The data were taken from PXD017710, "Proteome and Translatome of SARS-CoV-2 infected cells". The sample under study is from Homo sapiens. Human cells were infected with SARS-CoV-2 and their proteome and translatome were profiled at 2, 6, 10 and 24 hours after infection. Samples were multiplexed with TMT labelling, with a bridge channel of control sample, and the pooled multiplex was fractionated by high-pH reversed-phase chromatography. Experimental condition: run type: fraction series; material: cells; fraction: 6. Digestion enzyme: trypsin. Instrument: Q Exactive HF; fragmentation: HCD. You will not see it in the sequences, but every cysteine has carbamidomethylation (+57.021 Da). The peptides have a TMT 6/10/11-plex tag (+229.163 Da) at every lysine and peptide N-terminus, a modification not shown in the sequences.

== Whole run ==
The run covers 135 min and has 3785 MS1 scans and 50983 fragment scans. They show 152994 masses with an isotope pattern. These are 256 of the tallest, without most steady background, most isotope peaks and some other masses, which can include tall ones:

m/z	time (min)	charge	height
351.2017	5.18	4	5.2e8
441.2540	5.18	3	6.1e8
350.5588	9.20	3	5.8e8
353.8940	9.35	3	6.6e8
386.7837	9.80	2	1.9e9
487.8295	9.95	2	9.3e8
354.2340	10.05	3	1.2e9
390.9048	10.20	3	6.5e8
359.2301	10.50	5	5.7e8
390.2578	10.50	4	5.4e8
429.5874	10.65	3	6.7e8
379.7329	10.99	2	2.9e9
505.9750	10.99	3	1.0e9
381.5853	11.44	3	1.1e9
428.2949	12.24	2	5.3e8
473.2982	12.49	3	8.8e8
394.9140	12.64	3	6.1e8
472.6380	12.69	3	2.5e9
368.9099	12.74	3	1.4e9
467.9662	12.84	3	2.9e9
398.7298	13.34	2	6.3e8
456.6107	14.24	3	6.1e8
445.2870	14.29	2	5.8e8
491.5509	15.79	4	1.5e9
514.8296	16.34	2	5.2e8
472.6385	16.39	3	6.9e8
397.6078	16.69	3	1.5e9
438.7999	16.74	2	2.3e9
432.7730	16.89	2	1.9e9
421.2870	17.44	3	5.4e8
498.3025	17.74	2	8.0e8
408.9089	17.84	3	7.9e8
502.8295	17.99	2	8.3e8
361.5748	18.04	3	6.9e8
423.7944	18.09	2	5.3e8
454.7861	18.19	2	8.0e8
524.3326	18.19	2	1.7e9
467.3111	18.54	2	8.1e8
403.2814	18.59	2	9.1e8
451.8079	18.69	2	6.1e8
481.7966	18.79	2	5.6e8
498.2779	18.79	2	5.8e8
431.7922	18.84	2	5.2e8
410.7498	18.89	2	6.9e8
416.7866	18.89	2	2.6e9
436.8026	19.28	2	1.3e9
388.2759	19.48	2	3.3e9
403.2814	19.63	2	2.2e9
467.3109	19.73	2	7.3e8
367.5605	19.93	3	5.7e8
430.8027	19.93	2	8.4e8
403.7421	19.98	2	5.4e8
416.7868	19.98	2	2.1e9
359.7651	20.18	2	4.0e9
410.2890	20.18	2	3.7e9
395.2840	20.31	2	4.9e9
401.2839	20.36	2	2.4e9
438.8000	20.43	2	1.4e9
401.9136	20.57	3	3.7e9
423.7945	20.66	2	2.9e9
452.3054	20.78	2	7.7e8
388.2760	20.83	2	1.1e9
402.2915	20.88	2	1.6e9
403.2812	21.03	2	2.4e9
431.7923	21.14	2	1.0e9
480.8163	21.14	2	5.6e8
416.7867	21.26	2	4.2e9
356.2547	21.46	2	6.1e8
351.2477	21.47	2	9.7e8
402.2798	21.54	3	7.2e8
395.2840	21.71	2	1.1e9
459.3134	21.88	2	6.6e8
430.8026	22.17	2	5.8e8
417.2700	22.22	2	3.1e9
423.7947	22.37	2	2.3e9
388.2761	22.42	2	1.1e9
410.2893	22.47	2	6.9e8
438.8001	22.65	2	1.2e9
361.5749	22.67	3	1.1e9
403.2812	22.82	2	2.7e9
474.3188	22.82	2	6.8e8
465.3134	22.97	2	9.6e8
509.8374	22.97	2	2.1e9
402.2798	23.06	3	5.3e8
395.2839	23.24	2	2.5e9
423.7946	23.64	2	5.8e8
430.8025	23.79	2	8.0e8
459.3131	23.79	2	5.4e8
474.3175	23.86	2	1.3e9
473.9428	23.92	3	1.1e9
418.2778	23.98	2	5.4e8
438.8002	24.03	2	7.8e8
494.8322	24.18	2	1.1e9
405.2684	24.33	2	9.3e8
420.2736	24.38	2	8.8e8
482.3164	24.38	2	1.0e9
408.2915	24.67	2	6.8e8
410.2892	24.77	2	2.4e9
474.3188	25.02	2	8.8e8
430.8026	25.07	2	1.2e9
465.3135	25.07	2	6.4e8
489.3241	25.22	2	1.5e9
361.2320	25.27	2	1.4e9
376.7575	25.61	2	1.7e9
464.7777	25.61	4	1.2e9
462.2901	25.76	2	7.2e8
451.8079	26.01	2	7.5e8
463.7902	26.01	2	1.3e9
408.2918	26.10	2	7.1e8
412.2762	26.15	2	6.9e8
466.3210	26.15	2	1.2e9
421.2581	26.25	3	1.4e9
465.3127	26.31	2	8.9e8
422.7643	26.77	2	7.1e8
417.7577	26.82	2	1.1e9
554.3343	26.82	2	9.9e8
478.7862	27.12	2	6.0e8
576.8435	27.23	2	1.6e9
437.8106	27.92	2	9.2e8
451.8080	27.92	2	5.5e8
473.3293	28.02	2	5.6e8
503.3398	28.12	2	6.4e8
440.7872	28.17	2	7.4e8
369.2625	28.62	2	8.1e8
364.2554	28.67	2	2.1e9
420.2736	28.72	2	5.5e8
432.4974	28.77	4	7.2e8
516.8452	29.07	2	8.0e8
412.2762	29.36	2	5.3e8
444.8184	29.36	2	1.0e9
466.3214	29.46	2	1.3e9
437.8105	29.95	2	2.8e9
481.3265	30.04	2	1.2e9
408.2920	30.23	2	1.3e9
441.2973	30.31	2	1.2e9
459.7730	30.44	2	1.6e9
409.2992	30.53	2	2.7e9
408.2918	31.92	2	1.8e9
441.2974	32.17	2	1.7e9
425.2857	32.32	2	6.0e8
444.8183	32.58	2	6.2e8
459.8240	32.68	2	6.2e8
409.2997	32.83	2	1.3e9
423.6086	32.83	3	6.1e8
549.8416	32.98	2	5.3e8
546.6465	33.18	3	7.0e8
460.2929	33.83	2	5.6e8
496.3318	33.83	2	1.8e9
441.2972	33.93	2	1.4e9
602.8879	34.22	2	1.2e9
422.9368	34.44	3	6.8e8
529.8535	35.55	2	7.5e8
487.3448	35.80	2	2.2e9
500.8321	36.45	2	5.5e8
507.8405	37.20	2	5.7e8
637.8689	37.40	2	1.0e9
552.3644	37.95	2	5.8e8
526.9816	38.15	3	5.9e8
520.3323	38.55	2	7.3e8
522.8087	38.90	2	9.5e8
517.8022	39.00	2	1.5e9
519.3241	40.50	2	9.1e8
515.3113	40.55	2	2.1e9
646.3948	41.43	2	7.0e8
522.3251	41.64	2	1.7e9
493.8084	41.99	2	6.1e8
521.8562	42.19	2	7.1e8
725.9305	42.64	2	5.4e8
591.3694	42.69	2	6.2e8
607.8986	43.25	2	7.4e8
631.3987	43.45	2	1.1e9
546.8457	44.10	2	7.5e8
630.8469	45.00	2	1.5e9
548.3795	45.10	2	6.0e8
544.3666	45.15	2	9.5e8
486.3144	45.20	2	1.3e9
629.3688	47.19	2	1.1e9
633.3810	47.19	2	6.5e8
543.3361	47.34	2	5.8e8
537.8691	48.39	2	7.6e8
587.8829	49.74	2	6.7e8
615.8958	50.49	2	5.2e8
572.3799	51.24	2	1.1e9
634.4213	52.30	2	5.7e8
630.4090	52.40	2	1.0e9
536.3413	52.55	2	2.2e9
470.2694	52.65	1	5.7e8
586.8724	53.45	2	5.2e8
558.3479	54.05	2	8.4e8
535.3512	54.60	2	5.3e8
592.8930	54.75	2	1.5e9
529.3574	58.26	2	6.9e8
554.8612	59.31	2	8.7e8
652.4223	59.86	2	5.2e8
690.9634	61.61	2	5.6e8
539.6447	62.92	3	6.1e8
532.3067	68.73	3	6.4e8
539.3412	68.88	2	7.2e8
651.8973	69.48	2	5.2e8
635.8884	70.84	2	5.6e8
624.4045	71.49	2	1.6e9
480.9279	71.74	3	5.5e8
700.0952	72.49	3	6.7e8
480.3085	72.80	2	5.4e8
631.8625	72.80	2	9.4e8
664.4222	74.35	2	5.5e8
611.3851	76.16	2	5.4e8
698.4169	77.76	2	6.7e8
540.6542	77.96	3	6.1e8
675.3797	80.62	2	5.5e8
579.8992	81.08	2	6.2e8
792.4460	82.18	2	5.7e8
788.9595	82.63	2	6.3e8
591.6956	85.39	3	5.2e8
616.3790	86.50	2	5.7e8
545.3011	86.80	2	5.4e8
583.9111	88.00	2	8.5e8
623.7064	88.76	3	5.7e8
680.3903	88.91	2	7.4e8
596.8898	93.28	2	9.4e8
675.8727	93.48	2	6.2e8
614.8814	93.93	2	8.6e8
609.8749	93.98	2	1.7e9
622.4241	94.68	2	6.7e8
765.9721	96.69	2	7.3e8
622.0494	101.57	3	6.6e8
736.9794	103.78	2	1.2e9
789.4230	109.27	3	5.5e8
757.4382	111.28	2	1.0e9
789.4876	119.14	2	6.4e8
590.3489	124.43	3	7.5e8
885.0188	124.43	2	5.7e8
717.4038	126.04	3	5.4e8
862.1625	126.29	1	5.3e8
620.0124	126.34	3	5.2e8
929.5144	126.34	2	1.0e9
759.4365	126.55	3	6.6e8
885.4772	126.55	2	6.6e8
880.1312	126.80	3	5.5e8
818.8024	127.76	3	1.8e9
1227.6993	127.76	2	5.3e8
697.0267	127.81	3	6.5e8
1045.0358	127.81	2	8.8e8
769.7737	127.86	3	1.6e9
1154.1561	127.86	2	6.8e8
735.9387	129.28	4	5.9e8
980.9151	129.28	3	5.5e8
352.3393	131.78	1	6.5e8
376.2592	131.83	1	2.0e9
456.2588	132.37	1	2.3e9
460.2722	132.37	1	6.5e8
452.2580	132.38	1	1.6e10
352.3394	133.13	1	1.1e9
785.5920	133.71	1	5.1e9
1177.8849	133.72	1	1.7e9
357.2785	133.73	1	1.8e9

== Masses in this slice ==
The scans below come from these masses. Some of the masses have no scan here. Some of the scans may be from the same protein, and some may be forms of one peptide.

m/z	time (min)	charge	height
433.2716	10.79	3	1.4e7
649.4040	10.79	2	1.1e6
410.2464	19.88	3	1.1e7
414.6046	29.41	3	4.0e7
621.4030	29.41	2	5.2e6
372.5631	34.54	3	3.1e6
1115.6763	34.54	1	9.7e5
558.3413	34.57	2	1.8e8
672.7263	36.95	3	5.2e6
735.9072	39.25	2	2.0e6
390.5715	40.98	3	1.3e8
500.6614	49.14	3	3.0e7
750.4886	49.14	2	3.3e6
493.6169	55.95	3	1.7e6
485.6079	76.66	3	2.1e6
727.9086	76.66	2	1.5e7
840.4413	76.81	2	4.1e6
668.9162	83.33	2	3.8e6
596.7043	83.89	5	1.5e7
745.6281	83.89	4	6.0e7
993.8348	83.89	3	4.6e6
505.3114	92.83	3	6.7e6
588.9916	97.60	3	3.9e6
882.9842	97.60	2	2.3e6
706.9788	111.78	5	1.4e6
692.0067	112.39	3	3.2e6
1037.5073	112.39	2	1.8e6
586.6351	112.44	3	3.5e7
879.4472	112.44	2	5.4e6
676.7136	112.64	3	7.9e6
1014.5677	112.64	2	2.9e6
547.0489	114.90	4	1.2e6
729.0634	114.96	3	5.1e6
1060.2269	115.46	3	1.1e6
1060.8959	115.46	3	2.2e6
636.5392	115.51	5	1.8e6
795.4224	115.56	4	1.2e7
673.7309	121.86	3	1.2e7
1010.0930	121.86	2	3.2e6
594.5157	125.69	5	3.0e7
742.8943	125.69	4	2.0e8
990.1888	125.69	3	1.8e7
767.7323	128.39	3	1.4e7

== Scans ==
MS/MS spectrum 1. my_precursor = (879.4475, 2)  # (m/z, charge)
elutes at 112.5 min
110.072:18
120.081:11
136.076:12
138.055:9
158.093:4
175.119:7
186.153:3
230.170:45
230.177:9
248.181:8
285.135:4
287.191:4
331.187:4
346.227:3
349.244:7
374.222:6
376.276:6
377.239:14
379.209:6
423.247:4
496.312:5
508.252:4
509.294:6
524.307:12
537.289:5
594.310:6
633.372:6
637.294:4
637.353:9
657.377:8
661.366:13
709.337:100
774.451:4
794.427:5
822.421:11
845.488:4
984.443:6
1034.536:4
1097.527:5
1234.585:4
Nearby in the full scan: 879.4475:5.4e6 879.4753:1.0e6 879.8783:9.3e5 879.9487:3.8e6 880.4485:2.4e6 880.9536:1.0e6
Plausible peptides:
  FFHLAFEEEFGR, probability 99%
What each peak is:
imm H: 110.072
imm F: 120.081
y1-NH3: 158.093
y1: 175.119
cleaved tag: 230.170
a1: 349.244
b1: 377.239
y3: 379.209
a2: 496.312
y4: 508.252
b2: 524.307
a3: 633.372
y5: 637.294
b3: 661.366
b4: 774.451
b5: 845.488
y8: 984.443
y9: 1097.527
y10: 1234.585

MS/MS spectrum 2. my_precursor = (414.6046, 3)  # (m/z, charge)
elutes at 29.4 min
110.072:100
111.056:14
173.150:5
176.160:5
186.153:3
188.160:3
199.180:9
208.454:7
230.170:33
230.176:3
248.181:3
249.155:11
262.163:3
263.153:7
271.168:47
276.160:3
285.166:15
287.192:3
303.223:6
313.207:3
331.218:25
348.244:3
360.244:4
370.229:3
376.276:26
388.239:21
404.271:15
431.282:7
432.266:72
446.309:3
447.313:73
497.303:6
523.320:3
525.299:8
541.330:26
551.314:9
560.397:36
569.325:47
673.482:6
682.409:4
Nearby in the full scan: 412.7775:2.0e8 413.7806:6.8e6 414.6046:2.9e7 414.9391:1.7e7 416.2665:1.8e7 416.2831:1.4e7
Plausible peptides:
  TTHLIAK, probability 99%
What each peak is:
imm H: 110.072
cleaved tag: 230.170
b3-H2O²⁺: 276.160
b3²⁺: 285.166
a1: 303.223
b1: 331.218
y1: 376.276
a2: 404.271
b2: 432.266
y2: 447.313
a3: 541.330
b3-H2O: 551.314
y3: 560.397
b3: 569.325
y4: 673.482
b4: 682.409

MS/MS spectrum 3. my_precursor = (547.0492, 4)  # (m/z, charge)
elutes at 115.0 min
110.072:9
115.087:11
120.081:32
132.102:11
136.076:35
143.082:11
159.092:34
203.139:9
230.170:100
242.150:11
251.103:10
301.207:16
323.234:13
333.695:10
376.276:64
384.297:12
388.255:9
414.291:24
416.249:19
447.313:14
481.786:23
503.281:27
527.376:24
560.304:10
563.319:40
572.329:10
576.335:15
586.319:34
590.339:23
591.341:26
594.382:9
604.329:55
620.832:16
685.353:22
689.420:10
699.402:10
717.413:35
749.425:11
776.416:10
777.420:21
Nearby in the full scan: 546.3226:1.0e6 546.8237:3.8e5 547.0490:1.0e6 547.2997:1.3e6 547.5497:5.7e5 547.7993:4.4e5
Plausible peptides:
  WSTLVEDYGMELRK, probability 99%
What each peak is:
imm Y: 136.076
imm W: 159.092
cleaved tag: 230.170
y3²⁺: 323.234
y1: 376.276
a1: 388.255
b1: 416.249
y6²⁺: 481.786
b2: 503.281
y7²⁺: 563.319
a3: 576.335
b3-H2O: 586.319
b3: 604.329
y8²⁺: 620.832
y9²⁺: 685.353
a4: 689.420
b4-H2O: 699.402
b4: 717.413

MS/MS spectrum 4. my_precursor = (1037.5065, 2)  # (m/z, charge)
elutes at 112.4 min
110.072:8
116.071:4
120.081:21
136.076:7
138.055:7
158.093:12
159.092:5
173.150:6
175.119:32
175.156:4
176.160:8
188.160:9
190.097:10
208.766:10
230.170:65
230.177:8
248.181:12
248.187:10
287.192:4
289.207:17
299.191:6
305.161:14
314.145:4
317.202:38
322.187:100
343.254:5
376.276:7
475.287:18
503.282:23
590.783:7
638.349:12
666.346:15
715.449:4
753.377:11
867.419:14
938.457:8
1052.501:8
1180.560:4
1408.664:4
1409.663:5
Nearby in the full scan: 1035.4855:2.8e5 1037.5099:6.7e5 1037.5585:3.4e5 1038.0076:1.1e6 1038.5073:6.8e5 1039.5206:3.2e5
Plausible peptides:
  SWYSNANQAAAMLDFR, probability 99%
What each peak is:
imm F: 120.081
imm Y: 136.076
y1-NH3: 158.093
imm W: 159.092
y1: 175.119
cleaved tag: 230.170
a1: 289.207
y2-NH3: 305.161
internal ANQ: 314.145
b1: 317.202
y2: 322.187
a2: 475.287
b2: 503.282
a3: 638.349
b3: 666.346
b4: 753.377
b5: 867.419
b6: 938.457
b7: 1052.501
b8: 1180.560
y13: 1408.664
y13+i: 1409.663

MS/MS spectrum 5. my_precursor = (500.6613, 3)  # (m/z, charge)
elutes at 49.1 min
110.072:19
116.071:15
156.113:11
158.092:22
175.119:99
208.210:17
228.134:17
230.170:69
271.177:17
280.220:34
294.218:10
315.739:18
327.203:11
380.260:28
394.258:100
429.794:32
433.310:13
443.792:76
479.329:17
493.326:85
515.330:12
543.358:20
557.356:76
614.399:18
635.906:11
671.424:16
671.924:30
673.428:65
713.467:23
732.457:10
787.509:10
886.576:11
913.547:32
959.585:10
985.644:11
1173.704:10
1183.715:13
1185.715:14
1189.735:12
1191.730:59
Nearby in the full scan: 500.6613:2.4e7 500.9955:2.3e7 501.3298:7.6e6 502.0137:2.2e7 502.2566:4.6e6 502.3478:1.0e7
Plausible peptides:
  KAEVVQVIR, probability 99%
What each peak is:
y1-NH3: 158.092
y1: 175.119
internal VQ: 228.134
cleaved tag: 230.170
y2-NH3: 271.177
b1²⁺: 294.218
internal VVQ: 327.203
b3²⁺: 394.258
b4²⁺: 443.792
b5²⁺: 493.326
y4: 515.330
b6²⁺: 557.356
y5: 614.399
y6: 713.467
b3: 787.509
b4: 886.576
y8: 913.547
b5: 985.644

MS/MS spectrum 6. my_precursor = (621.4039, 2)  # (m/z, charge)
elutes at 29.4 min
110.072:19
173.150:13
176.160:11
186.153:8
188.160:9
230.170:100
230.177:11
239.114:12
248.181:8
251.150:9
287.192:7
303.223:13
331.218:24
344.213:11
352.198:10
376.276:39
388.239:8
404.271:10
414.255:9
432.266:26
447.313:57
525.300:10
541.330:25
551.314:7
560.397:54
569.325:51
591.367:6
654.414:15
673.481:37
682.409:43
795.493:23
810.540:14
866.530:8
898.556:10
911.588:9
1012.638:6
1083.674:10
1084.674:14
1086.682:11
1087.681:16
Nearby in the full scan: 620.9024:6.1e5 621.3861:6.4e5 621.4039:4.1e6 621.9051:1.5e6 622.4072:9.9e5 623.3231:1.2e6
The same neutral mass as scan 2, in a different charge state and at about the same time. Shared peaks include that scan's b1, b2, b3, b4, y1, y2, y3 and y4.
Plausible peptides:
  TTHLIAK, probability 99%
What each peak is:
imm H: 110.072
cleaved tag: 230.170
internal TH: 239.114
internal HL: 251.150
a1: 303.223
b1: 331.218
internal THL: 352.198
y1: 376.276
a2: 404.271
b2-H2O: 414.255
b2: 432.266
y2: 447.313
a3: 541.330
b3-H2O: 551.314
y3: 560.397
b3: 569.325
a4: 654.414
y4: 673.481
b4: 682.409
b5: 795.493
y5: 810.540
b6: 866.530
y6: 911.588

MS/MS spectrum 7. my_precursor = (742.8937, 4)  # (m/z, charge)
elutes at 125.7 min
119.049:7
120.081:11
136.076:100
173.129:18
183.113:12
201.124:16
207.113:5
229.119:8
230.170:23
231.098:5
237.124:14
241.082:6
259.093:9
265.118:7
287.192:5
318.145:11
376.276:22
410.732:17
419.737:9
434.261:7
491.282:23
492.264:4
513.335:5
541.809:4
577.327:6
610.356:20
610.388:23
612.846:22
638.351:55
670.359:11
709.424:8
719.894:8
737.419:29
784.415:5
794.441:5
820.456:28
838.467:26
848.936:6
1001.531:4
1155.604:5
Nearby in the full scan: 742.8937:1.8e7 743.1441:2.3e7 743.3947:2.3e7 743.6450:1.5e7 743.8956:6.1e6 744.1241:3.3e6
Plausible peptides:
  GFGFVTYATVEEVDAAMNARPHK, probability 99%
What each peak is:
imm F: 120.081
imm Y: 136.076
internal VT-CO: 173.129
internal VT-H2O: 183.113
internal VT: 201.124
internal VE: 229.119
cleaved tag: 230.170
internal EE-CO: 231.098
internal TY-CO: 237.124
internal EE-H2O: 241.082
internal EE: 259.093
internal TY: 265.118
b1: 287.192
y1: 376.276
b2: 434.261
b3: 491.282
y2: 513.335
y7²⁺: 541.809
y8²⁺: 577.327
a4: 610.356
y3: 610.388
y9²⁺: 612.846
b4: 638.351
y10²⁺: 670.359
a5: 709.424
y11²⁺: 719.894
b5: 737.419
y12²⁺: 784.415
b6-H2O: 820.456
b6: 838.467
y13²⁺: 848.936
b7: 1001.531
b9-H2O: 1155.604

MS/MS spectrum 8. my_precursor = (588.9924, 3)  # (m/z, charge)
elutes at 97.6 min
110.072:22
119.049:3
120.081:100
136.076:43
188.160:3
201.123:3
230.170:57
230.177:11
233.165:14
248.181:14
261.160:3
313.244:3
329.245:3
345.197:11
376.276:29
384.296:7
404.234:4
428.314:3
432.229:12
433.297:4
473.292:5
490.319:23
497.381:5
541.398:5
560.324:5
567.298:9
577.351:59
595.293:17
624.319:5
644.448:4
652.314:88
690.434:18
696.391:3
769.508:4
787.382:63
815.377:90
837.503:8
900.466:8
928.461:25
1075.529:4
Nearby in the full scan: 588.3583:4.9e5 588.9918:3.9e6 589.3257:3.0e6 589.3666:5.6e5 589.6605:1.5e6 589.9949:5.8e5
Plausible peptides:
  DSYGYIFLSNK, probability 99%
What each peak is:
imm F: 120.081
imm Y: 136.076
internal LS: 201.123
cleaved tag: 230.170
internal IF-CO: 233.165
internal IF: 261.160
b1: 345.197
y1: 376.276
a2: 404.234
b2: 432.229
y2-NH3: 473.292
y2: 490.319
y3-NH3: 560.324
a3: 567.298
y3: 577.351
b3: 595.293
a4: 624.319
b4: 652.314
y4: 690.434
a5: 787.382
b5: 815.377
y5: 837.503
a6: 900.466
b6: 928.461
b7: 1075.529

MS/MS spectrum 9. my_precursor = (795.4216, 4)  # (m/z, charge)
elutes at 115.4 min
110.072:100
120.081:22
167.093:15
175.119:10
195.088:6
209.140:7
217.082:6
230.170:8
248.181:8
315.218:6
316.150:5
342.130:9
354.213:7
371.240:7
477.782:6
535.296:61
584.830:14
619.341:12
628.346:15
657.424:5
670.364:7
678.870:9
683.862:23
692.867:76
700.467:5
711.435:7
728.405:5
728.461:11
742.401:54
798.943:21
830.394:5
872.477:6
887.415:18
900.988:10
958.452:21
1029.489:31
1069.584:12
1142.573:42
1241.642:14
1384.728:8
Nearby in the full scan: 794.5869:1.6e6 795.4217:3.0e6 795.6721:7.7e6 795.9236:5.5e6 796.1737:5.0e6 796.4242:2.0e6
Plausible peptides:
  RATVAPEDVSEVIFGHVLAAGCGQNPVR, probability 99%
What each peak is:
imm H: 110.072
imm F: 120.081
internal GH-CO: 167.093
y1: 175.119
internal GH: 195.088
internal SE: 217.082
cleaved tag: 230.170
internal VSE: 316.150
internal PED: 342.130
y3-NH3: 354.213
y3: 371.240
b7²⁺: 477.782
b8²⁺: 535.296
b9²⁺: 584.830
b10-H2O²⁺: 619.341
b10²⁺: 628.346
b4: 657.424
y6: 670.364
b11-H2O²⁺: 683.862
b11²⁺: 692.867
a5: 700.467
b5-NH3: 711.435
b5: 728.461
b12²⁺: 742.401
b13²⁺: 798.943
y7: 830.394
b14²⁺: 872.477
y8: 887.415
b15²⁺: 900.988
y9: 958.452
y10: 1029.489
b8: 1069.584
y11: 1142.573
y12: 1241.642
b11: 1384.728

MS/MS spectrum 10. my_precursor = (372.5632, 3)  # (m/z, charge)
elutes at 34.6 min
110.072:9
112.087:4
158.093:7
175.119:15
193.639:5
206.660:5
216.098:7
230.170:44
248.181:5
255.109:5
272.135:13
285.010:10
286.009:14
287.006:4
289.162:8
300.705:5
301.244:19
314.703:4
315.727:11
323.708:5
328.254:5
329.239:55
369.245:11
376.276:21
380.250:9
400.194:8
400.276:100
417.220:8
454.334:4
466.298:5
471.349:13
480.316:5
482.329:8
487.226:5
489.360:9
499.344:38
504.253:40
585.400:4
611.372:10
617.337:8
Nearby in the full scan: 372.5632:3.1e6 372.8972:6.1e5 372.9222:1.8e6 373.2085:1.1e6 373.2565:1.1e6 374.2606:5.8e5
Plausible peptides:
  VAVLSQNR, probability 99%
What each peak is:
imm R-NH3: 112.087
y1-NH3: 158.093
y1: 175.119
internal SQ: 216.098
cleaved tag: 230.170
y2-NH3: 272.135
y2: 289.162
a1: 301.244
b1: 329.239
y3-NH3: 400.194
b2: 400.276
y3: 417.220
a3: 471.349
y4-NH3: 487.226
b3: 499.344
y4: 504.253
y5: 617.337

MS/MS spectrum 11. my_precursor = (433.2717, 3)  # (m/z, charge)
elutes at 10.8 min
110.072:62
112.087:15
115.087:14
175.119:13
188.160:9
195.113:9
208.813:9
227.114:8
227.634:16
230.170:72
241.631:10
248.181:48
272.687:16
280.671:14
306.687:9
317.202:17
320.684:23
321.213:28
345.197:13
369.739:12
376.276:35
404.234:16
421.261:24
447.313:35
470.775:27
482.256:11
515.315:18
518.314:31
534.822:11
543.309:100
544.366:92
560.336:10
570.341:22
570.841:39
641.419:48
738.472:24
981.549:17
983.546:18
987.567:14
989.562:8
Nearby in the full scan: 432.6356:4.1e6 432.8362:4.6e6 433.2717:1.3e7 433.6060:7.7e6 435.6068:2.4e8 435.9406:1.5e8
Plausible peptides:
  SSRPPPAK, probability 99%
What each peak is:
imm R-NH3: 112.087
internal PP: 195.113
cleaved tag: 230.170
y3²⁺: 272.687
b3²⁺: 280.671
b1: 317.202
b4-NH3²⁺: 320.684
y4²⁺: 321.213
y5²⁺: 369.739
y1: 376.276
b2: 404.234
y2: 447.313
b3-NH3: 543.309
y3: 544.366
b3: 560.336
y4: 641.419
y5: 738.472

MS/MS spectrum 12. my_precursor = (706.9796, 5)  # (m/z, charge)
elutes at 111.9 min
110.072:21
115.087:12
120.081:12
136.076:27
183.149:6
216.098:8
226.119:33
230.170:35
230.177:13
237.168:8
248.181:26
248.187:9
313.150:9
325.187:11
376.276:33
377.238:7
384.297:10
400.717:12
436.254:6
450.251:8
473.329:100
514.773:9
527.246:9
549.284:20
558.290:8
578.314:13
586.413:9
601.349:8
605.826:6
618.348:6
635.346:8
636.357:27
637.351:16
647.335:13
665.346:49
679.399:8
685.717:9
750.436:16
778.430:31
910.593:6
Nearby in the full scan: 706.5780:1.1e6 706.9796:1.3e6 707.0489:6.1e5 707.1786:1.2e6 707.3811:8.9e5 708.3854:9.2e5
Plausible peptides:
  FSNSIPQSQTGNSETATPTNVDLPQVIPK at M+2, probability 85%
What each peak is:
imm F: 120.081
internal QS: 216.098
internal PQ: 226.119
cleaved tag: 230.170
y2²⁺: 237.168
internal PQS: 313.150
internal PQV: 325.187
y1: 376.276
b1: 377.238
y2: 473.329
internal PTNVD: 527.246
b3: 578.314
y3: 586.413
a4: 637.351
b4-H2O: 647.335
b4: 665.346
a5: 750.436
b5: 778.430
y6: 910.593

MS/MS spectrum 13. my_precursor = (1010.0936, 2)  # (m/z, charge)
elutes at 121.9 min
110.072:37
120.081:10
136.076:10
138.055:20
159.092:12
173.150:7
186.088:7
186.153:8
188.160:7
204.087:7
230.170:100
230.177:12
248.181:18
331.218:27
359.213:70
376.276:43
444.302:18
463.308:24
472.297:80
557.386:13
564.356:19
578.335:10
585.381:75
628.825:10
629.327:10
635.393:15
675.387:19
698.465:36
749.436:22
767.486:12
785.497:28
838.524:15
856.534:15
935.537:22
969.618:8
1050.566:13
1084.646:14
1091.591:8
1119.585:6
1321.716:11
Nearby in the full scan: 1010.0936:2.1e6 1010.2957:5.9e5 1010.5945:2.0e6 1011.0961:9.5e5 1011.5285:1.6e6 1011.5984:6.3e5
Plausible peptides:
  ELLLSAIDSVNATSK, probability 99%
What each peak is:
internal NA: 186.088
cleaved tag: 230.170
a1: 331.218
b1: 359.213
y1: 376.276
a2: 444.302
y2: 463.308
b2: 472.297
a3: 557.386
y3: 564.356
b3: 585.381
y4: 635.393
b4: 698.465
y5: 749.436
b5-H2O: 767.486
b5: 785.497
b6-H2O: 838.524
b6: 856.534
y7: 935.537
b7: 969.618
y8: 1050.566
b8: 1084.646
y11: 1321.716

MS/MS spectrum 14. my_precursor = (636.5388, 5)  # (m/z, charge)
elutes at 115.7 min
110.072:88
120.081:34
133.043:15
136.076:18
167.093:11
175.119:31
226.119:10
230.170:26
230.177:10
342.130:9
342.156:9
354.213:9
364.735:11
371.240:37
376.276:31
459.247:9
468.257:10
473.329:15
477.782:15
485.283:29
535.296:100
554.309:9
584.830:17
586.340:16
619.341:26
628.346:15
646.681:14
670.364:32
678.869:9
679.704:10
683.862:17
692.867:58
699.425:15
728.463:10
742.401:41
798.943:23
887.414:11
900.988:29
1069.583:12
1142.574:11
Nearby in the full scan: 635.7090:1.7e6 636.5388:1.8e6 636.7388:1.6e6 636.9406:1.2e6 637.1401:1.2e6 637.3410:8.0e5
The same neutral mass as scan 9, in a different charge state and at about the same time. The peaks in common include scan 9's b12²⁺, b13²⁺, b15²⁺, y1, y3, y6, y8 and y11.
Plausible peptides:
  RATVAPEDVSEVIFGHVLAAGCGQNPVR, probability 99%
What each peak is:
imm H: 110.072
imm F: 120.081
imm C(cam): 133.043
y1: 175.119
cleaved tag: 230.170
internal PED: 342.130
internal FGH: 342.156
y3-NH3: 354.213
b5²⁺: 364.735
y3: 371.240
y4-NH3: 468.257
b7²⁺: 477.782
y4: 485.283
b8²⁺: 535.296
b9²⁺: 584.830
b10-H2O²⁺: 619.341
b10²⁺: 628.346
b16³⁺: 646.681
y6: 670.364
b17³⁺: 679.704
b11-H2O²⁺: 683.862
b11²⁺: 692.867
b5: 728.463
b12²⁺: 742.401
b13²⁺: 798.943
y8: 887.414
b15²⁺: 900.988
b8: 1069.583
y11: 1142.574

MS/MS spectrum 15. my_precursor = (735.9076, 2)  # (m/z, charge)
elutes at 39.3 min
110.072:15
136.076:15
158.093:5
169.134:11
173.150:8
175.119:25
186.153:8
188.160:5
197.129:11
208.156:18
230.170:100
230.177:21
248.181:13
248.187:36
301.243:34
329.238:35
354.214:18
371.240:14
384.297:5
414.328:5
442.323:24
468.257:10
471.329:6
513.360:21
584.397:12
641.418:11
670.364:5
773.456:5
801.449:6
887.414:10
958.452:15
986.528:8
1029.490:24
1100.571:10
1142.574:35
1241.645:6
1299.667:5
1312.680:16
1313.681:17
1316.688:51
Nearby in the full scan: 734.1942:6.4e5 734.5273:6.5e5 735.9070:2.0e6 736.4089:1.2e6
Against scan 9, the neutral mass is about 1707.86 Da lighter. Recurring here: scan 9's y1, y3, y6, y8, y9, y10 and y11.
Plausible peptides:
  VLAAGCGQNPVR, probability 99%
What each peak is:
y1-NH3: 158.093
internal PV-CO: 169.134
y1: 175.119
internal PV: 197.129
cleaved tag: 230.170
a1: 301.243
b1: 329.238
y3-NH3: 354.214
y3: 371.240
a2: 414.328
b2: 442.323
y4-NH3: 468.257
b3: 513.360
b4: 584.397
b5: 641.418
y6: 670.364
a6: 773.456
b6: 801.449
y8: 887.414
y9: 958.452
b8: 986.528
y10: 1029.490
b9: 1100.571
y11: 1142.574

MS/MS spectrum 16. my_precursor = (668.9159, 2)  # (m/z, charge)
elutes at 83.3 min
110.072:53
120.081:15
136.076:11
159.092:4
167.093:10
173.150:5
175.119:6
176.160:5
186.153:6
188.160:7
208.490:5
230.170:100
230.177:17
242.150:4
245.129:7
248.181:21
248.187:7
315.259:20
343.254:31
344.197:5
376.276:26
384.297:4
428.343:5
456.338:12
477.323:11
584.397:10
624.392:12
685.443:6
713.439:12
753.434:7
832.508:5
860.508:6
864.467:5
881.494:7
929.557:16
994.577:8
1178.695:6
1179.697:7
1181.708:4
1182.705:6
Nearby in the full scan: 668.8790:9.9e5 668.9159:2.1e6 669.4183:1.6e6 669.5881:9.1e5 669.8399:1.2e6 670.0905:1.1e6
Plausible peptides:
  LIQEFTK, probability 99%
What each peak is:
imm F: 120.081
cleaved tag: 230.170
a1: 315.259
b1: 343.254
y1: 376.276
a2: 428.343
b2: 456.338
y2: 477.323
b3: 584.397
y3: 624.392
a4: 685.443
b4: 713.439
y4: 753.434
a5: 832.508
b5: 860.508
y5-NH3: 864.467
y5: 881.494
y6: 994.577

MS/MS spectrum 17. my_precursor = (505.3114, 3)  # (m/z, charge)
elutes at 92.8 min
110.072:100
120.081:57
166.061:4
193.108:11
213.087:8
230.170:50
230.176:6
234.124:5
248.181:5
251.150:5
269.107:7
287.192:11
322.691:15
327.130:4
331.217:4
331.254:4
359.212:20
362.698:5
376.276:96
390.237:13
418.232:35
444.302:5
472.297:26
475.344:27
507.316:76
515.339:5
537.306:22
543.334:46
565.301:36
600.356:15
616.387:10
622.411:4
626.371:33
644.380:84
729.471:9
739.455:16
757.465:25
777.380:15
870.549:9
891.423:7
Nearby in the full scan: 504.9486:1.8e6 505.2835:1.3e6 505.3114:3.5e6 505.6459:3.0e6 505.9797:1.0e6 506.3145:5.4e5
Plausible peptides:
  ELATLLHMK, probability 99%
What each peak is:
imm H: 110.072
cleaved tag: 230.170
internal LH: 251.150
internal HM: 269.107
y3²⁺: 322.691
a1: 331.217
b1: 359.212
y1: 376.276
a2: 444.302
b2: 472.297
y2: 507.316
a3: 515.339
b3: 543.334
a4: 616.387
b4-H2O: 626.371
b4: 644.380
a5: 729.471
b5-H2O: 739.455
b5: 757.465
b6: 870.549

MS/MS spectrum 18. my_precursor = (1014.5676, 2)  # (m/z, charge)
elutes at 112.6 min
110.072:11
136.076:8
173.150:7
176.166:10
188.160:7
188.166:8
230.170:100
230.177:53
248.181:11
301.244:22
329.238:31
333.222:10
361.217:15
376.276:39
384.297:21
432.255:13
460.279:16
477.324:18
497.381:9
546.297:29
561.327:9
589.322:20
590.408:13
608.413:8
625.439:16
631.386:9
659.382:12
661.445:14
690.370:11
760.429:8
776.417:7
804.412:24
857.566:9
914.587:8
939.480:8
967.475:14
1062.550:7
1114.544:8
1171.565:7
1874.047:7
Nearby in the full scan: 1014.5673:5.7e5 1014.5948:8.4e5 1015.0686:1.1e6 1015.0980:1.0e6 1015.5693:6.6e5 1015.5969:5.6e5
Plausible peptides:
  VMETNYFGPVALTK, probability 99%
What each peak is:
imm Y: 136.076
cleaved tag: 230.170
a1: 301.244
b1: 329.238
y1: 376.276
b2: 460.279
y2: 477.324
a3: 561.327
b3: 589.322
y3: 590.408
y4: 661.445
b4: 690.370
y12-NH3²⁺: 776.417
b5: 804.412
y6: 857.566
y7: 914.587
a6: 939.480
b6: 967.475
b7: 1114.544
b8: 1171.565

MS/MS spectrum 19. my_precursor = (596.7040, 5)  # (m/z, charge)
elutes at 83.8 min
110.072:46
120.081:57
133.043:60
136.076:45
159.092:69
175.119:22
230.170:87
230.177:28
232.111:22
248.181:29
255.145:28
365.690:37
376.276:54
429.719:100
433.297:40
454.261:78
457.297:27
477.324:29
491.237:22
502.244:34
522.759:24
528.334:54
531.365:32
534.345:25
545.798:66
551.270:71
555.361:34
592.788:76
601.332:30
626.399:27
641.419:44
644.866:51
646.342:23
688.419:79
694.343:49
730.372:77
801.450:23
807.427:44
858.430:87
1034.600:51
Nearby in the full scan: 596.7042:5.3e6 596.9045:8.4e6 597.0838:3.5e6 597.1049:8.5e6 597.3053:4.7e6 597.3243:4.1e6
Plausible peptides:
  SHFEQWGTLTDCVVMRDPNTK, probability 99%
What each peak is:
imm H: 110.072
imm F: 120.081
imm C(cam): 133.043
imm W: 159.092
cleaved tag: 230.170
b4²⁺: 365.690
y1: 376.276
b5²⁺: 429.719
b2: 454.261
y2: 477.324
internal VMRD: 502.244
b6²⁺: 522.759
y7²⁺: 545.798
b7²⁺: 551.270
b8-H2O²⁺: 592.788
b3: 601.332
y9²⁺: 644.866
y4: 688.419
b4: 730.372
b5: 858.430

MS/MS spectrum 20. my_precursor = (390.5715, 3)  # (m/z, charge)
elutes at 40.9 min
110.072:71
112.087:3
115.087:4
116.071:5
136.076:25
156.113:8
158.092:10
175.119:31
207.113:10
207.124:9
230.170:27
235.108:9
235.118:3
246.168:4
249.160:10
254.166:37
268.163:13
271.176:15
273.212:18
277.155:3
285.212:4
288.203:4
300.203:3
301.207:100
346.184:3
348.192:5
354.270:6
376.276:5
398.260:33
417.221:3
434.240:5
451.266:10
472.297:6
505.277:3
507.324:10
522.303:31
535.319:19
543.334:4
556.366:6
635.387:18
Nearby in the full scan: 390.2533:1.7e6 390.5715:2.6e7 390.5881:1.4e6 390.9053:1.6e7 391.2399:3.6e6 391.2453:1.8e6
Plausible peptides:
  APHLAYLR, probability 99%
What each peak is:
imm H: 110.072
imm R-NH3: 112.087
imm Y: 136.076
y1-NH3: 158.092
y1: 175.119
internal AY-CO: 207.113
internal PH-CO: 207.124
cleaved tag: 230.170
internal AY: 235.108
internal PH: 235.118
internal YL-CO: 249.160
b3²⁺: 268.163
y2-NH3: 271.176
a1: 273.212
internal YL: 277.155
y2: 288.203
b1: 301.207
internal LAY: 348.192
b2: 398.260
y3-NH3: 434.240
y3: 451.266
y4-NH3: 505.277
a3: 507.324
y4: 522.303
b3: 535.319
y5: 635.387

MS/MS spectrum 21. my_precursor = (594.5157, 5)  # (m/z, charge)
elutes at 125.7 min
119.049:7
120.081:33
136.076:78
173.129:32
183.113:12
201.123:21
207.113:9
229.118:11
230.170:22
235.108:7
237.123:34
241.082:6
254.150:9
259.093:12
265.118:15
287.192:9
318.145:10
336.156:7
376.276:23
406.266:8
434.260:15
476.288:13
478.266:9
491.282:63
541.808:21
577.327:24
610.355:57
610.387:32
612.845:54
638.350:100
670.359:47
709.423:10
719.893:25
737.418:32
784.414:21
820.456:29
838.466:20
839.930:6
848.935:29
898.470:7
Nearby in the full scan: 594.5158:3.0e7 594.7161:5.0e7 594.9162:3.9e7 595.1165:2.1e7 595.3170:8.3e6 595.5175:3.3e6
The same neutral mass as scan 7, at another charge and at about the same time. Recurring here: scan 7's y3, y7²⁺, y8²⁺, y9²⁺, y10²⁺, y11²⁺, y12²⁺ and y13²⁺.
Plausible peptides:
  GFGFVTYATVEEVDAAMNARPHK, probability 99%
What each peak is:
imm F: 120.081
imm Y: 136.076
internal VT-CO: 173.129
internal VT-H2O: 183.113
internal VT: 201.123
internal YA-CO: 207.113
internal VE: 229.118
cleaved tag: 230.170
internal YA: 235.108
internal TY-CO: 237.123
internal EE-H2O: 241.082
internal EE: 259.093
internal TY: 265.118
b1: 287.192
internal TYA-H2O: 318.145
internal TYA: 336.156
y1: 376.276
a2: 406.266
b2: 434.260
y6²⁺: 476.288
b3: 491.282
y7²⁺: 541.808
y8²⁺: 577.327
a4: 610.355
y3: 610.387
y9²⁺: 612.845
b4: 638.350
y10²⁺: 670.359
a5: 709.423
y11²⁺: 719.893
b5: 737.418
y12²⁺: 784.414
b6-H2O: 820.456
b6: 838.466
y13-H2O²⁺: 839.930
y13²⁺: 848.935
y14²⁺: 898.470

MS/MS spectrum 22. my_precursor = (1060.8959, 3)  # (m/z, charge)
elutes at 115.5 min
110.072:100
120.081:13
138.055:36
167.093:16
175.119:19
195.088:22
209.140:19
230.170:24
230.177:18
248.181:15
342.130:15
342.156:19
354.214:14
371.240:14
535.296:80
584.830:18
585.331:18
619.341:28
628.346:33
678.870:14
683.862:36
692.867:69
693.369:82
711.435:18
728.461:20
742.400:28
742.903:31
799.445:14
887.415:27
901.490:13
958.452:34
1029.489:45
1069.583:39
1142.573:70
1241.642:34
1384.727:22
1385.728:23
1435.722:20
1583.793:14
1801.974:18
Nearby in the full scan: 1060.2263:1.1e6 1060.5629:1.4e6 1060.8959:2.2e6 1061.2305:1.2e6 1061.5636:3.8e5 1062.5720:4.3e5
Plausible peptides:
  RATVAPEDVSEVIFGHVLAAGCGQNPVR at M+2, probability 99%
What each peak is:
imm H: 110.072
imm F: 120.081
internal GH-CO: 167.093
y1: 175.119
internal GH: 195.088
cleaved tag: 230.170
internal PED: 342.130
internal FGH: 342.156
y3-NH3: 354.214
y3: 371.240
b8²⁺: 535.296
b9²⁺: 584.830
b9²⁺+i: 585.331
b10-H2O²⁺: 619.341
b10²⁺: 628.346
b11-H2O²⁺: 683.862
b11²⁺: 692.867
b11²⁺+i: 693.369
b5-NH3: 711.435
b5: 728.461
b12²⁺: 742.400
b12²⁺+i: 742.903
y8: 887.415
y9: 958.452
y10: 1029.489
b8: 1069.583
y11: 1142.573
y12: 1241.642
b11: 1384.727
b11+i: 1385.728
y14: 1435.722

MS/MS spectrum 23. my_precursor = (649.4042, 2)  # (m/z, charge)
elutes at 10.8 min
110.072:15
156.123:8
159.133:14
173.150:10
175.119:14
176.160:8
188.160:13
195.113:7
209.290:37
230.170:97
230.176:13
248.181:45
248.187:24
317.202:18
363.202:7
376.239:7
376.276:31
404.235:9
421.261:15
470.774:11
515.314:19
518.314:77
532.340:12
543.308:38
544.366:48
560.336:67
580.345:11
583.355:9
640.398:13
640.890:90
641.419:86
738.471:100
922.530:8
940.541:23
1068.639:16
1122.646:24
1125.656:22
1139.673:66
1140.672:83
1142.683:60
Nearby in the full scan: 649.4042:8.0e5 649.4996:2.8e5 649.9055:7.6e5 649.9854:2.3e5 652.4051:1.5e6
The same neutral mass as scan 11, at another charge and at about the same time. Shared peaks include that scan's b1, b2, b3, y1, y3, y4 and y5.
Plausible peptides:
  SSRPPPAK, probability 99%
What each peak is:
internal PP: 195.113
cleaved tag: 230.170
b1: 317.202
internal PPPA: 363.202
a2: 376.239
y1: 376.276
b2: 404.235
a3: 532.340
b3-NH3: 543.308
y3: 544.366
b3: 560.336
precursor-H2O²⁺: 640.398
precursor-NH3²⁺: 640.890
y4: 641.419
y5: 738.471
b7: 922.530

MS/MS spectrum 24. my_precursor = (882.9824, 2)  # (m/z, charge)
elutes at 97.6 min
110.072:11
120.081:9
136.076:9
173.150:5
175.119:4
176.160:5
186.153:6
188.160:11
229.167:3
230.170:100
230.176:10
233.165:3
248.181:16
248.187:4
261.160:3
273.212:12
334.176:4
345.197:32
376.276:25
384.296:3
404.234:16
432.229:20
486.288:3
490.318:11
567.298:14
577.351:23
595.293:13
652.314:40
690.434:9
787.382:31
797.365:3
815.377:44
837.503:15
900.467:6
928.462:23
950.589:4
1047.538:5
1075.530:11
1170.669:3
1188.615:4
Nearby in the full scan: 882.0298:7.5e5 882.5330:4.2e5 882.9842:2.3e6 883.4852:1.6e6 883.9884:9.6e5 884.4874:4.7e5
Same neutral mass as scan 8, at another charge and at about the same time. Recurring here: scan 8's b5, b6, b7, y1, y2, y3, y4 and y5.
Plausible peptides:
  DSYGYIFLSNK, probability 99%
What each peak is:
imm F: 120.081
imm Y: 136.076
cleaved tag: 230.170
internal IF-CO: 233.165
internal IF: 261.160
internal GYI: 334.176
b1: 345.197
y1: 376.276
a2: 404.234
b2: 432.229
y2: 490.318
a3: 567.298
y3: 577.351
b3: 595.293
b4: 652.314
y4: 690.434
a5: 787.382
b5-H2O: 797.365
b5: 815.377
y5: 837.503
a6: 900.467
b6: 928.462
y6: 950.589
a7: 1047.538
b7: 1075.530
y8: 1170.669
b8: 1188.615

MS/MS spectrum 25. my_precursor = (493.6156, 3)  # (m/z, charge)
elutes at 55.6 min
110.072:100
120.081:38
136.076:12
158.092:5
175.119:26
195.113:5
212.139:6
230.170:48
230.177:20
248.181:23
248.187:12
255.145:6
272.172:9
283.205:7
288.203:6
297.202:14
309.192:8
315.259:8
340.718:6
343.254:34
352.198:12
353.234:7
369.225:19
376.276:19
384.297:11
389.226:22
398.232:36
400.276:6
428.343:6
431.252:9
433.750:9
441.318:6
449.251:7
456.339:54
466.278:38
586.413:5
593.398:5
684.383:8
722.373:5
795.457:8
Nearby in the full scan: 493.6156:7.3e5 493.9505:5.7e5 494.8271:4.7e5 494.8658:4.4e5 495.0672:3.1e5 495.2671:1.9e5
Plausible peptides:
  LLHSDAFPPPR, probability 99%
What each peak is:
imm H: 110.072
imm F: 120.081
y1-NH3: 158.092
y1: 175.119
internal PP: 195.113
cleaved tag: 230.170
y2-NH3: 255.145
y2: 272.172
b3²⁺: 297.202
a1: 315.259
b4²⁺: 340.718
b1: 343.254
y3-NH3: 352.198
y3: 369.225
b5-H2O²⁺: 389.226
b5²⁺: 398.232
a2: 428.343
b6²⁺: 433.750
y4-NH3: 449.251
b2: 456.339
y4: 466.278
b3: 593.398
y6: 684.383
b5: 795.457

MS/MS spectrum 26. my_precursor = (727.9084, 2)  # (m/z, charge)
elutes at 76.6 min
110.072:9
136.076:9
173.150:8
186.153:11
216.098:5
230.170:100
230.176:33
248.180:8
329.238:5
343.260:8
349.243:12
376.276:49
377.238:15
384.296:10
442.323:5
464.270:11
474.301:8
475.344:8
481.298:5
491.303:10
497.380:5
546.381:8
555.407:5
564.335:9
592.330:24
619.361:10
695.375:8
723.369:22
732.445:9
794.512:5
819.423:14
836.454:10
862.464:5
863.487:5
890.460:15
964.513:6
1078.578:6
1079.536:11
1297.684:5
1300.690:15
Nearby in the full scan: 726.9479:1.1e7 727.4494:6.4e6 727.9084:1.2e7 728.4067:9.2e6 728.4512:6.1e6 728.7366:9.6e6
Plausible peptides:
  FSQMLQDK, probability 99%
What each peak is:
internal SQ: 216.098
cleaved tag: 230.170
a1: 349.243
y1: 376.276
b1: 377.238
b2: 464.270
y2: 491.303
a3: 564.335
b3: 592.330
y3: 619.361
a4: 695.375
b4: 723.369
y4: 732.445
b5-NH3: 819.423
b5: 836.454
y5: 863.487
b6: 964.513
y7: 1078.578
b7: 1079.536

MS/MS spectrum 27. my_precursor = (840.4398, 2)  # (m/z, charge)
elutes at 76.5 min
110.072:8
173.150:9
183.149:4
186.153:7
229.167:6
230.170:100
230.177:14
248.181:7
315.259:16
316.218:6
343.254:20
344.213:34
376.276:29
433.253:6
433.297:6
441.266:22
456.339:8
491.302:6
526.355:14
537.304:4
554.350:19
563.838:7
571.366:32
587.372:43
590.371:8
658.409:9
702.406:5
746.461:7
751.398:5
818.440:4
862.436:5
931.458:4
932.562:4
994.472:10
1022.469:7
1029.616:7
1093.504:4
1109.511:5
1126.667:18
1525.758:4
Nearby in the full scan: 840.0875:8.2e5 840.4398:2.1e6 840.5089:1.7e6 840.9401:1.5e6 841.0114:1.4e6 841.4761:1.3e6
Plausible peptides:
  ILDMCCAPGGK, probability 99%
What each peak is:
cleaved tag: 230.170
a1: 315.259
b1: 343.254
y1: 376.276
y2: 433.297
b2: 456.339
b3: 571.366
y4: 587.372
y5: 658.409
b4: 702.406
y6: 818.440
b5: 862.436
a6: 994.472
b6: 1022.469
b7: 1093.504
y8: 1109.511
Probably mixed in: NPLPPSVGVVDK [z=2] - b2 441.266, y2 491.302, b3 554.350, y3 590.371, y5 746.461, y7 932.562, y8 1029.616, y9 1126.667

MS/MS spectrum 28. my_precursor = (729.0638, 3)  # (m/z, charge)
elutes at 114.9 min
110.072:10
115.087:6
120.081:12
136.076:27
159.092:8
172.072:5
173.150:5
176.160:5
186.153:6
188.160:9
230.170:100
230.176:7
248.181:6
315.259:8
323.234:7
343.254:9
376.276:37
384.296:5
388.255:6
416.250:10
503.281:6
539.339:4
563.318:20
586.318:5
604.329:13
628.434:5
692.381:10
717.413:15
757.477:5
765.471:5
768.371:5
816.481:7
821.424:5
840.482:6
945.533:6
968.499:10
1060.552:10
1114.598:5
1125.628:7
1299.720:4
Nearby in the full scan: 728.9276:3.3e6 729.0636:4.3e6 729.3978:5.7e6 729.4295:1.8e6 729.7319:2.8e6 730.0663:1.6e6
Same neutral mass as scan 3, in a different charge state and at about the same time. Shared peaks include scan 3's b1, b2, b3, b4, y1, y3²⁺ and y7²⁺.
Plausible peptides:
  WSTLVEDYGMELRK, probability 99%
What each peak is:
imm Y: 136.076
imm W: 159.092
cleaved tag: 230.170
y3²⁺: 323.234
y1: 376.276
a1: 388.255
b1: 416.250
b2: 503.281
y7²⁺: 563.318
b3-H2O: 586.318
b3: 604.329
y3-NH3: 628.434
b4: 717.413
y4-NH3: 757.477
b5: 816.481
b6: 945.533
b7: 1060.552
y7: 1125.628
Probably mixed in: ISFDEFIK [z=2] - b4 692.381, y4 765.471, b5 821.424, b6 968.499, y7 1114.598

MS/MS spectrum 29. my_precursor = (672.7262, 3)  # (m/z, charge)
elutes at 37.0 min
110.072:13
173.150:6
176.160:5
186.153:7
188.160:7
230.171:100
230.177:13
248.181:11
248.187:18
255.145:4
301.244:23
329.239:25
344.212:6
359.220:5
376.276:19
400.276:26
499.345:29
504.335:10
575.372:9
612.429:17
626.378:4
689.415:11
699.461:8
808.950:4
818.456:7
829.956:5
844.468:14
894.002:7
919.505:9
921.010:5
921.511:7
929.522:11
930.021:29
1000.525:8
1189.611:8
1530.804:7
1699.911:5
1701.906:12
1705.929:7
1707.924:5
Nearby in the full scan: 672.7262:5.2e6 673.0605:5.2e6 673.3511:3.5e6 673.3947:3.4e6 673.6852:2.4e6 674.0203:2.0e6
Compared with scan 10, this peptide measures about 900.49 Da heavier. The peaks in common include scan 10's b1, b2 and b3.
Plausible peptides:
  VAVLSQNRTENAQK, probability 99%
What each peak is:
cleaved tag: 230.171
a1: 301.244
b1: 329.239
y1: 376.276
b2: 400.276
b3: 499.345
y2: 504.335
y3: 575.372
b4: 612.429
y4: 689.415
b5: 699.461
y12²⁺: 808.950
y5: 818.456
y13²⁺: 844.468
y6: 919.505

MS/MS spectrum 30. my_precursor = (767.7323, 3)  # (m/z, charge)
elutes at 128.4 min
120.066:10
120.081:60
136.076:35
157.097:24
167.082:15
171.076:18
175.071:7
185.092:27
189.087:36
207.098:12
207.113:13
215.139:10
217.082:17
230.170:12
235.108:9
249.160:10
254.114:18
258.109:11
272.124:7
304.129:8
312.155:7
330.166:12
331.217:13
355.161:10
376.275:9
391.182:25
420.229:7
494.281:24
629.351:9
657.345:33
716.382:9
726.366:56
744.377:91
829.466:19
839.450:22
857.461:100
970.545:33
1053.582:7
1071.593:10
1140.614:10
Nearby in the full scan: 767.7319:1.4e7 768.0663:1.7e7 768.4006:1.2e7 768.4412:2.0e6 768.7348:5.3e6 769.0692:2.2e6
Plausible peptides:
  TYYSLITSFSELYLPSST, probability 99%
What each peak is:
y1: 120.066
imm F: 120.081
imm Y: 136.076
internal PS-CO: 157.097
internal PS-H2O: 167.082
internal SS: 175.071
internal PS: 185.092
y2-H2O: 189.087
y2: 207.098
internal SF-CO: 207.113
internal IT: 215.139
internal SE: 217.082
cleaved tag: 230.170
internal SF: 235.108
internal PSS-H2O: 254.114
internal PSS: 272.124
internal SEL-H2O: 312.155
internal SEL: 330.166
b1: 331.217
y4: 391.182
b2: 494.281
a3: 629.351
b3: 657.345
a4: 716.382
b4-H2O: 726.366
b4: 744.377
a5: 829.466
b5-H2O: 839.450
b5: 857.461
b6: 970.545
b7-H2O: 1053.582
b7: 1071.593
b8-H2O: 1140.614

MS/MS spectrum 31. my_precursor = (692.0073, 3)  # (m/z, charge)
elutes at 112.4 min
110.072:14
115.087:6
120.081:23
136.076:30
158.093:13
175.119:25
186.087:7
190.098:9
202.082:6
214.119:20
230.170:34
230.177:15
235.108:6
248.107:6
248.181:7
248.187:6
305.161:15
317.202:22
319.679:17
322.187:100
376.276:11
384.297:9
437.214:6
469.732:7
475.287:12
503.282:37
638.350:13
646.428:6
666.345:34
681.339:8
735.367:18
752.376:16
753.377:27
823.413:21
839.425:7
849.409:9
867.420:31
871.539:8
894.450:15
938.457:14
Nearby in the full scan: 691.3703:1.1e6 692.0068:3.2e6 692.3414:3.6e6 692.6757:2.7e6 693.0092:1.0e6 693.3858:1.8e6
Same neutral mass as scan 4, in a different charge state and at about the same time. Recurring here: that scan's b1, b2, b3, b4, b5, b6, y1 and y2.
Plausible peptides:
  SWYSNANQAAAMLDFR, probability 99%
What each peak is:
imm F: 120.081
imm Y: 136.076
y1-NH3: 158.093
y1: 175.119
internal NA: 186.087
internal SN: 202.082
internal AAA: 214.119
cleaved tag: 230.170
y2-NH3: 305.161
b1: 317.202
y2: 322.187
y3: 437.214
a2: 475.287
b2: 503.282
a3: 638.350
b3: 666.345
y5: 681.339
b4-H2O: 735.367
y6: 752.376
b4: 753.377
y7: 823.413
a5: 839.425
b5-H2O: 849.409
b5: 867.420
y8: 894.450
b6: 938.457

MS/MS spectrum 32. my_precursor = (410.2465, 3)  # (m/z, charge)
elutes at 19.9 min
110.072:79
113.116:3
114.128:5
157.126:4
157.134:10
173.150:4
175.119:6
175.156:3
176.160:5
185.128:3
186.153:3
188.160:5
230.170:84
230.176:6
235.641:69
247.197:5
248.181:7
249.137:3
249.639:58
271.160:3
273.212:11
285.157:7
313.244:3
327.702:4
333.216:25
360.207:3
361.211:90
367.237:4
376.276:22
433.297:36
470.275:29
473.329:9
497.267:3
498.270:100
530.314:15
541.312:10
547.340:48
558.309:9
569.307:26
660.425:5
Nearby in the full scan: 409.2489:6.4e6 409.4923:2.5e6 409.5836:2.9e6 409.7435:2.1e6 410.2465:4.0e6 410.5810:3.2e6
Plausible peptides:
  MHAINGK, probability 99%
What each peak is:
imm H: 110.072
internal AI-CO: 157.134
internal AI: 185.128
cleaved tag: 230.170
b2²⁺: 249.639
b3²⁺: 285.157
a1: 333.216
b1: 361.211
y1: 376.276
y2: 433.297
a2: 470.275
b2: 498.270
y3-NH3: 530.314
a3: 541.312
y3: 547.340
b3: 569.307
y4: 660.425

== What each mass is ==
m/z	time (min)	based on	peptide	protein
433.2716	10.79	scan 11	SSRPPPAK	NOP2
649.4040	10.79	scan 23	SSRPPPAK	NOP2
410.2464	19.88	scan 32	MHAINGK	HEPH (or a close relative)
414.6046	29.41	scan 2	TTHLIAK	PSMD12
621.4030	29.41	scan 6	TTHLIAK	PSMD12
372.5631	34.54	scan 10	VAVLSQNR	ACAT2
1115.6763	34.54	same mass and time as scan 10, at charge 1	VAVLSQNR	ACAT2
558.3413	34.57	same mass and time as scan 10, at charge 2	VAVLSQNR	ACAT2
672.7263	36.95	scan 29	VAVLSQNRTENAQK	ACAT2
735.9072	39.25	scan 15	VLAAGCGQNPVR	ACAT2
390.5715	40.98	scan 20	APHLAYLR	ACAT2
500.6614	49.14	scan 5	KAEVVQVIR	CCDC86
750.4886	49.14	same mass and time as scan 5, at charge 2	KAEVVQVIR	CCDC86
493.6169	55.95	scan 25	LLHSDAFPPPR	KHK
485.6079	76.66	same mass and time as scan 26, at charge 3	FSQMLQDK	CCDC86
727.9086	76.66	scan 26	FSQMLQDK	CCDC86
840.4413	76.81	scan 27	ILDMCCAPGGK	NOP2
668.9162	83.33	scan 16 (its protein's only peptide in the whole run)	LIQEFTK	MB21D2 (rests on one peptide)
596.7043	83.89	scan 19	SHFEQWGTLTDCVVMRDPNTK	HNRNPA1 (or a close relative)
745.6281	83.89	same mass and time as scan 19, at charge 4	SHFEQWGTLTDCVVMRDPNTK	HNRNPA1 (or a close relative)
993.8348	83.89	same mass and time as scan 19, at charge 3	SHFEQWGTLTDCVVMRDPNTK	HNRNPA1 (or a close relative)
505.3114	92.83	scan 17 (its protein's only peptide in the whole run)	ELATLLHMK	NHEJ1 (rests on one peptide)
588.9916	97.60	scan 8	DSYGYIFLSNK	HEPH
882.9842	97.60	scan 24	DSYGYIFLSNK	HEPH
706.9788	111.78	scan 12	FSNSIPQSQTGNSETATPTNVDLPQVIPK at M+2	NOP2
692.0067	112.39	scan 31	SWYSNANQAAAMLDFR	HEPH
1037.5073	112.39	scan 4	SWYSNANQAAAMLDFR	HEPH
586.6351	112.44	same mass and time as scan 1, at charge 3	FFHLAFEEEFGR	EIF3I
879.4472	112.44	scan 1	FFHLAFEEEFGR	EIF3I
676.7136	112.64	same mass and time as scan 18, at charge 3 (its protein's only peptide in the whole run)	VMETNYFGPVALTK	DHRS7B (rests on one peptide)
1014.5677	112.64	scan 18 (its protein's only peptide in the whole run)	VMETNYFGPVALTK	DHRS7B (rests on one peptide)
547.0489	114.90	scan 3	WSTLVEDYGMELRK	PSMD12
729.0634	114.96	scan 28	WSTLVEDYGMELRK	PSMD12
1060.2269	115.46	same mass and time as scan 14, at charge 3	RATVAPEDVSEVIFGHVLAAGCGQNPVR	ACAT2
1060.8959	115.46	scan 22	RATVAPEDVSEVIFGHVLAAGCGQNPVR at M+2	ACAT2
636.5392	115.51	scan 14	RATVAPEDVSEVIFGHVLAAGCGQNPVR	ACAT2
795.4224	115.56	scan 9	RATVAPEDVSEVIFGHVLAAGCGQNPVR	ACAT2
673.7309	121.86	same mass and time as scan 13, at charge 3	ELLLSAIDSVNATSK	NOP2
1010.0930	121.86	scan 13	ELLLSAIDSVNATSK	NOP2
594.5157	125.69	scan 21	GFGFVTYATVEEVDAAMNARPHK	HNRNPA1 (or a close relative)
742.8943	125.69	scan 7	GFGFVTYATVEEVDAAMNARPHK	HNRNPA1 (or a close relative)
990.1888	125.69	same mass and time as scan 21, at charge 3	GFGFVTYATVEEVDAAMNARPHK	HNRNPA1 (or a close relative)
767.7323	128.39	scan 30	TYYSLITSFSELYLPSST	ENOPH1

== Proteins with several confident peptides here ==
- Scans 2, 3, 6 and 28: 2 peptides of 26S proteasome non-ATPase regulatory subunit 12 (PSMD12, O00232). These scans cover residues 317-330 and 442-448 of its 456 residues.
- Scans 4, 8, 24, 31 and 32: 3 peptides of Hephaestin (HEPH, Q9BQS7). These scans cover residues 590-605, 763-773 and 964-970 of its 1158 residues. 1 of the peptides could also come from a close relative.
- Scans 5 and 26: 2 peptides of Coiled-coil domain-containing protein 86 (CCDC86, Q9H6F5). These scans cover residues 254-261 and 315-323 of its 360 residues.
- Scans 7, 19 and 21: 2 peptides of Heterogeneous nuclear ribonucleoprotein A1 (HNRNPA1, P09651). These scans cover residues 32-52 and 56-78 of its 372 residues. Each could also come from a close relative.
- Scans 9, 10, 14, 15, 20, 22 and 29: 5 peptides of Acetyl-CoA acetyltransferase, cytosolic (ACAT2, Q9BWD1). These scans cover residues 44-71, 125-132 and 181-194 of its 397 residues.
- Scans 11, 12, 13, 23 and 27: 4 peptides of 28S rRNA (cytosine(4447)-C(5))-methyltransferase (NOP2, P46087). These scans cover residues 388-398, 493-507, 587-615 and 790-797 of its 812 residues.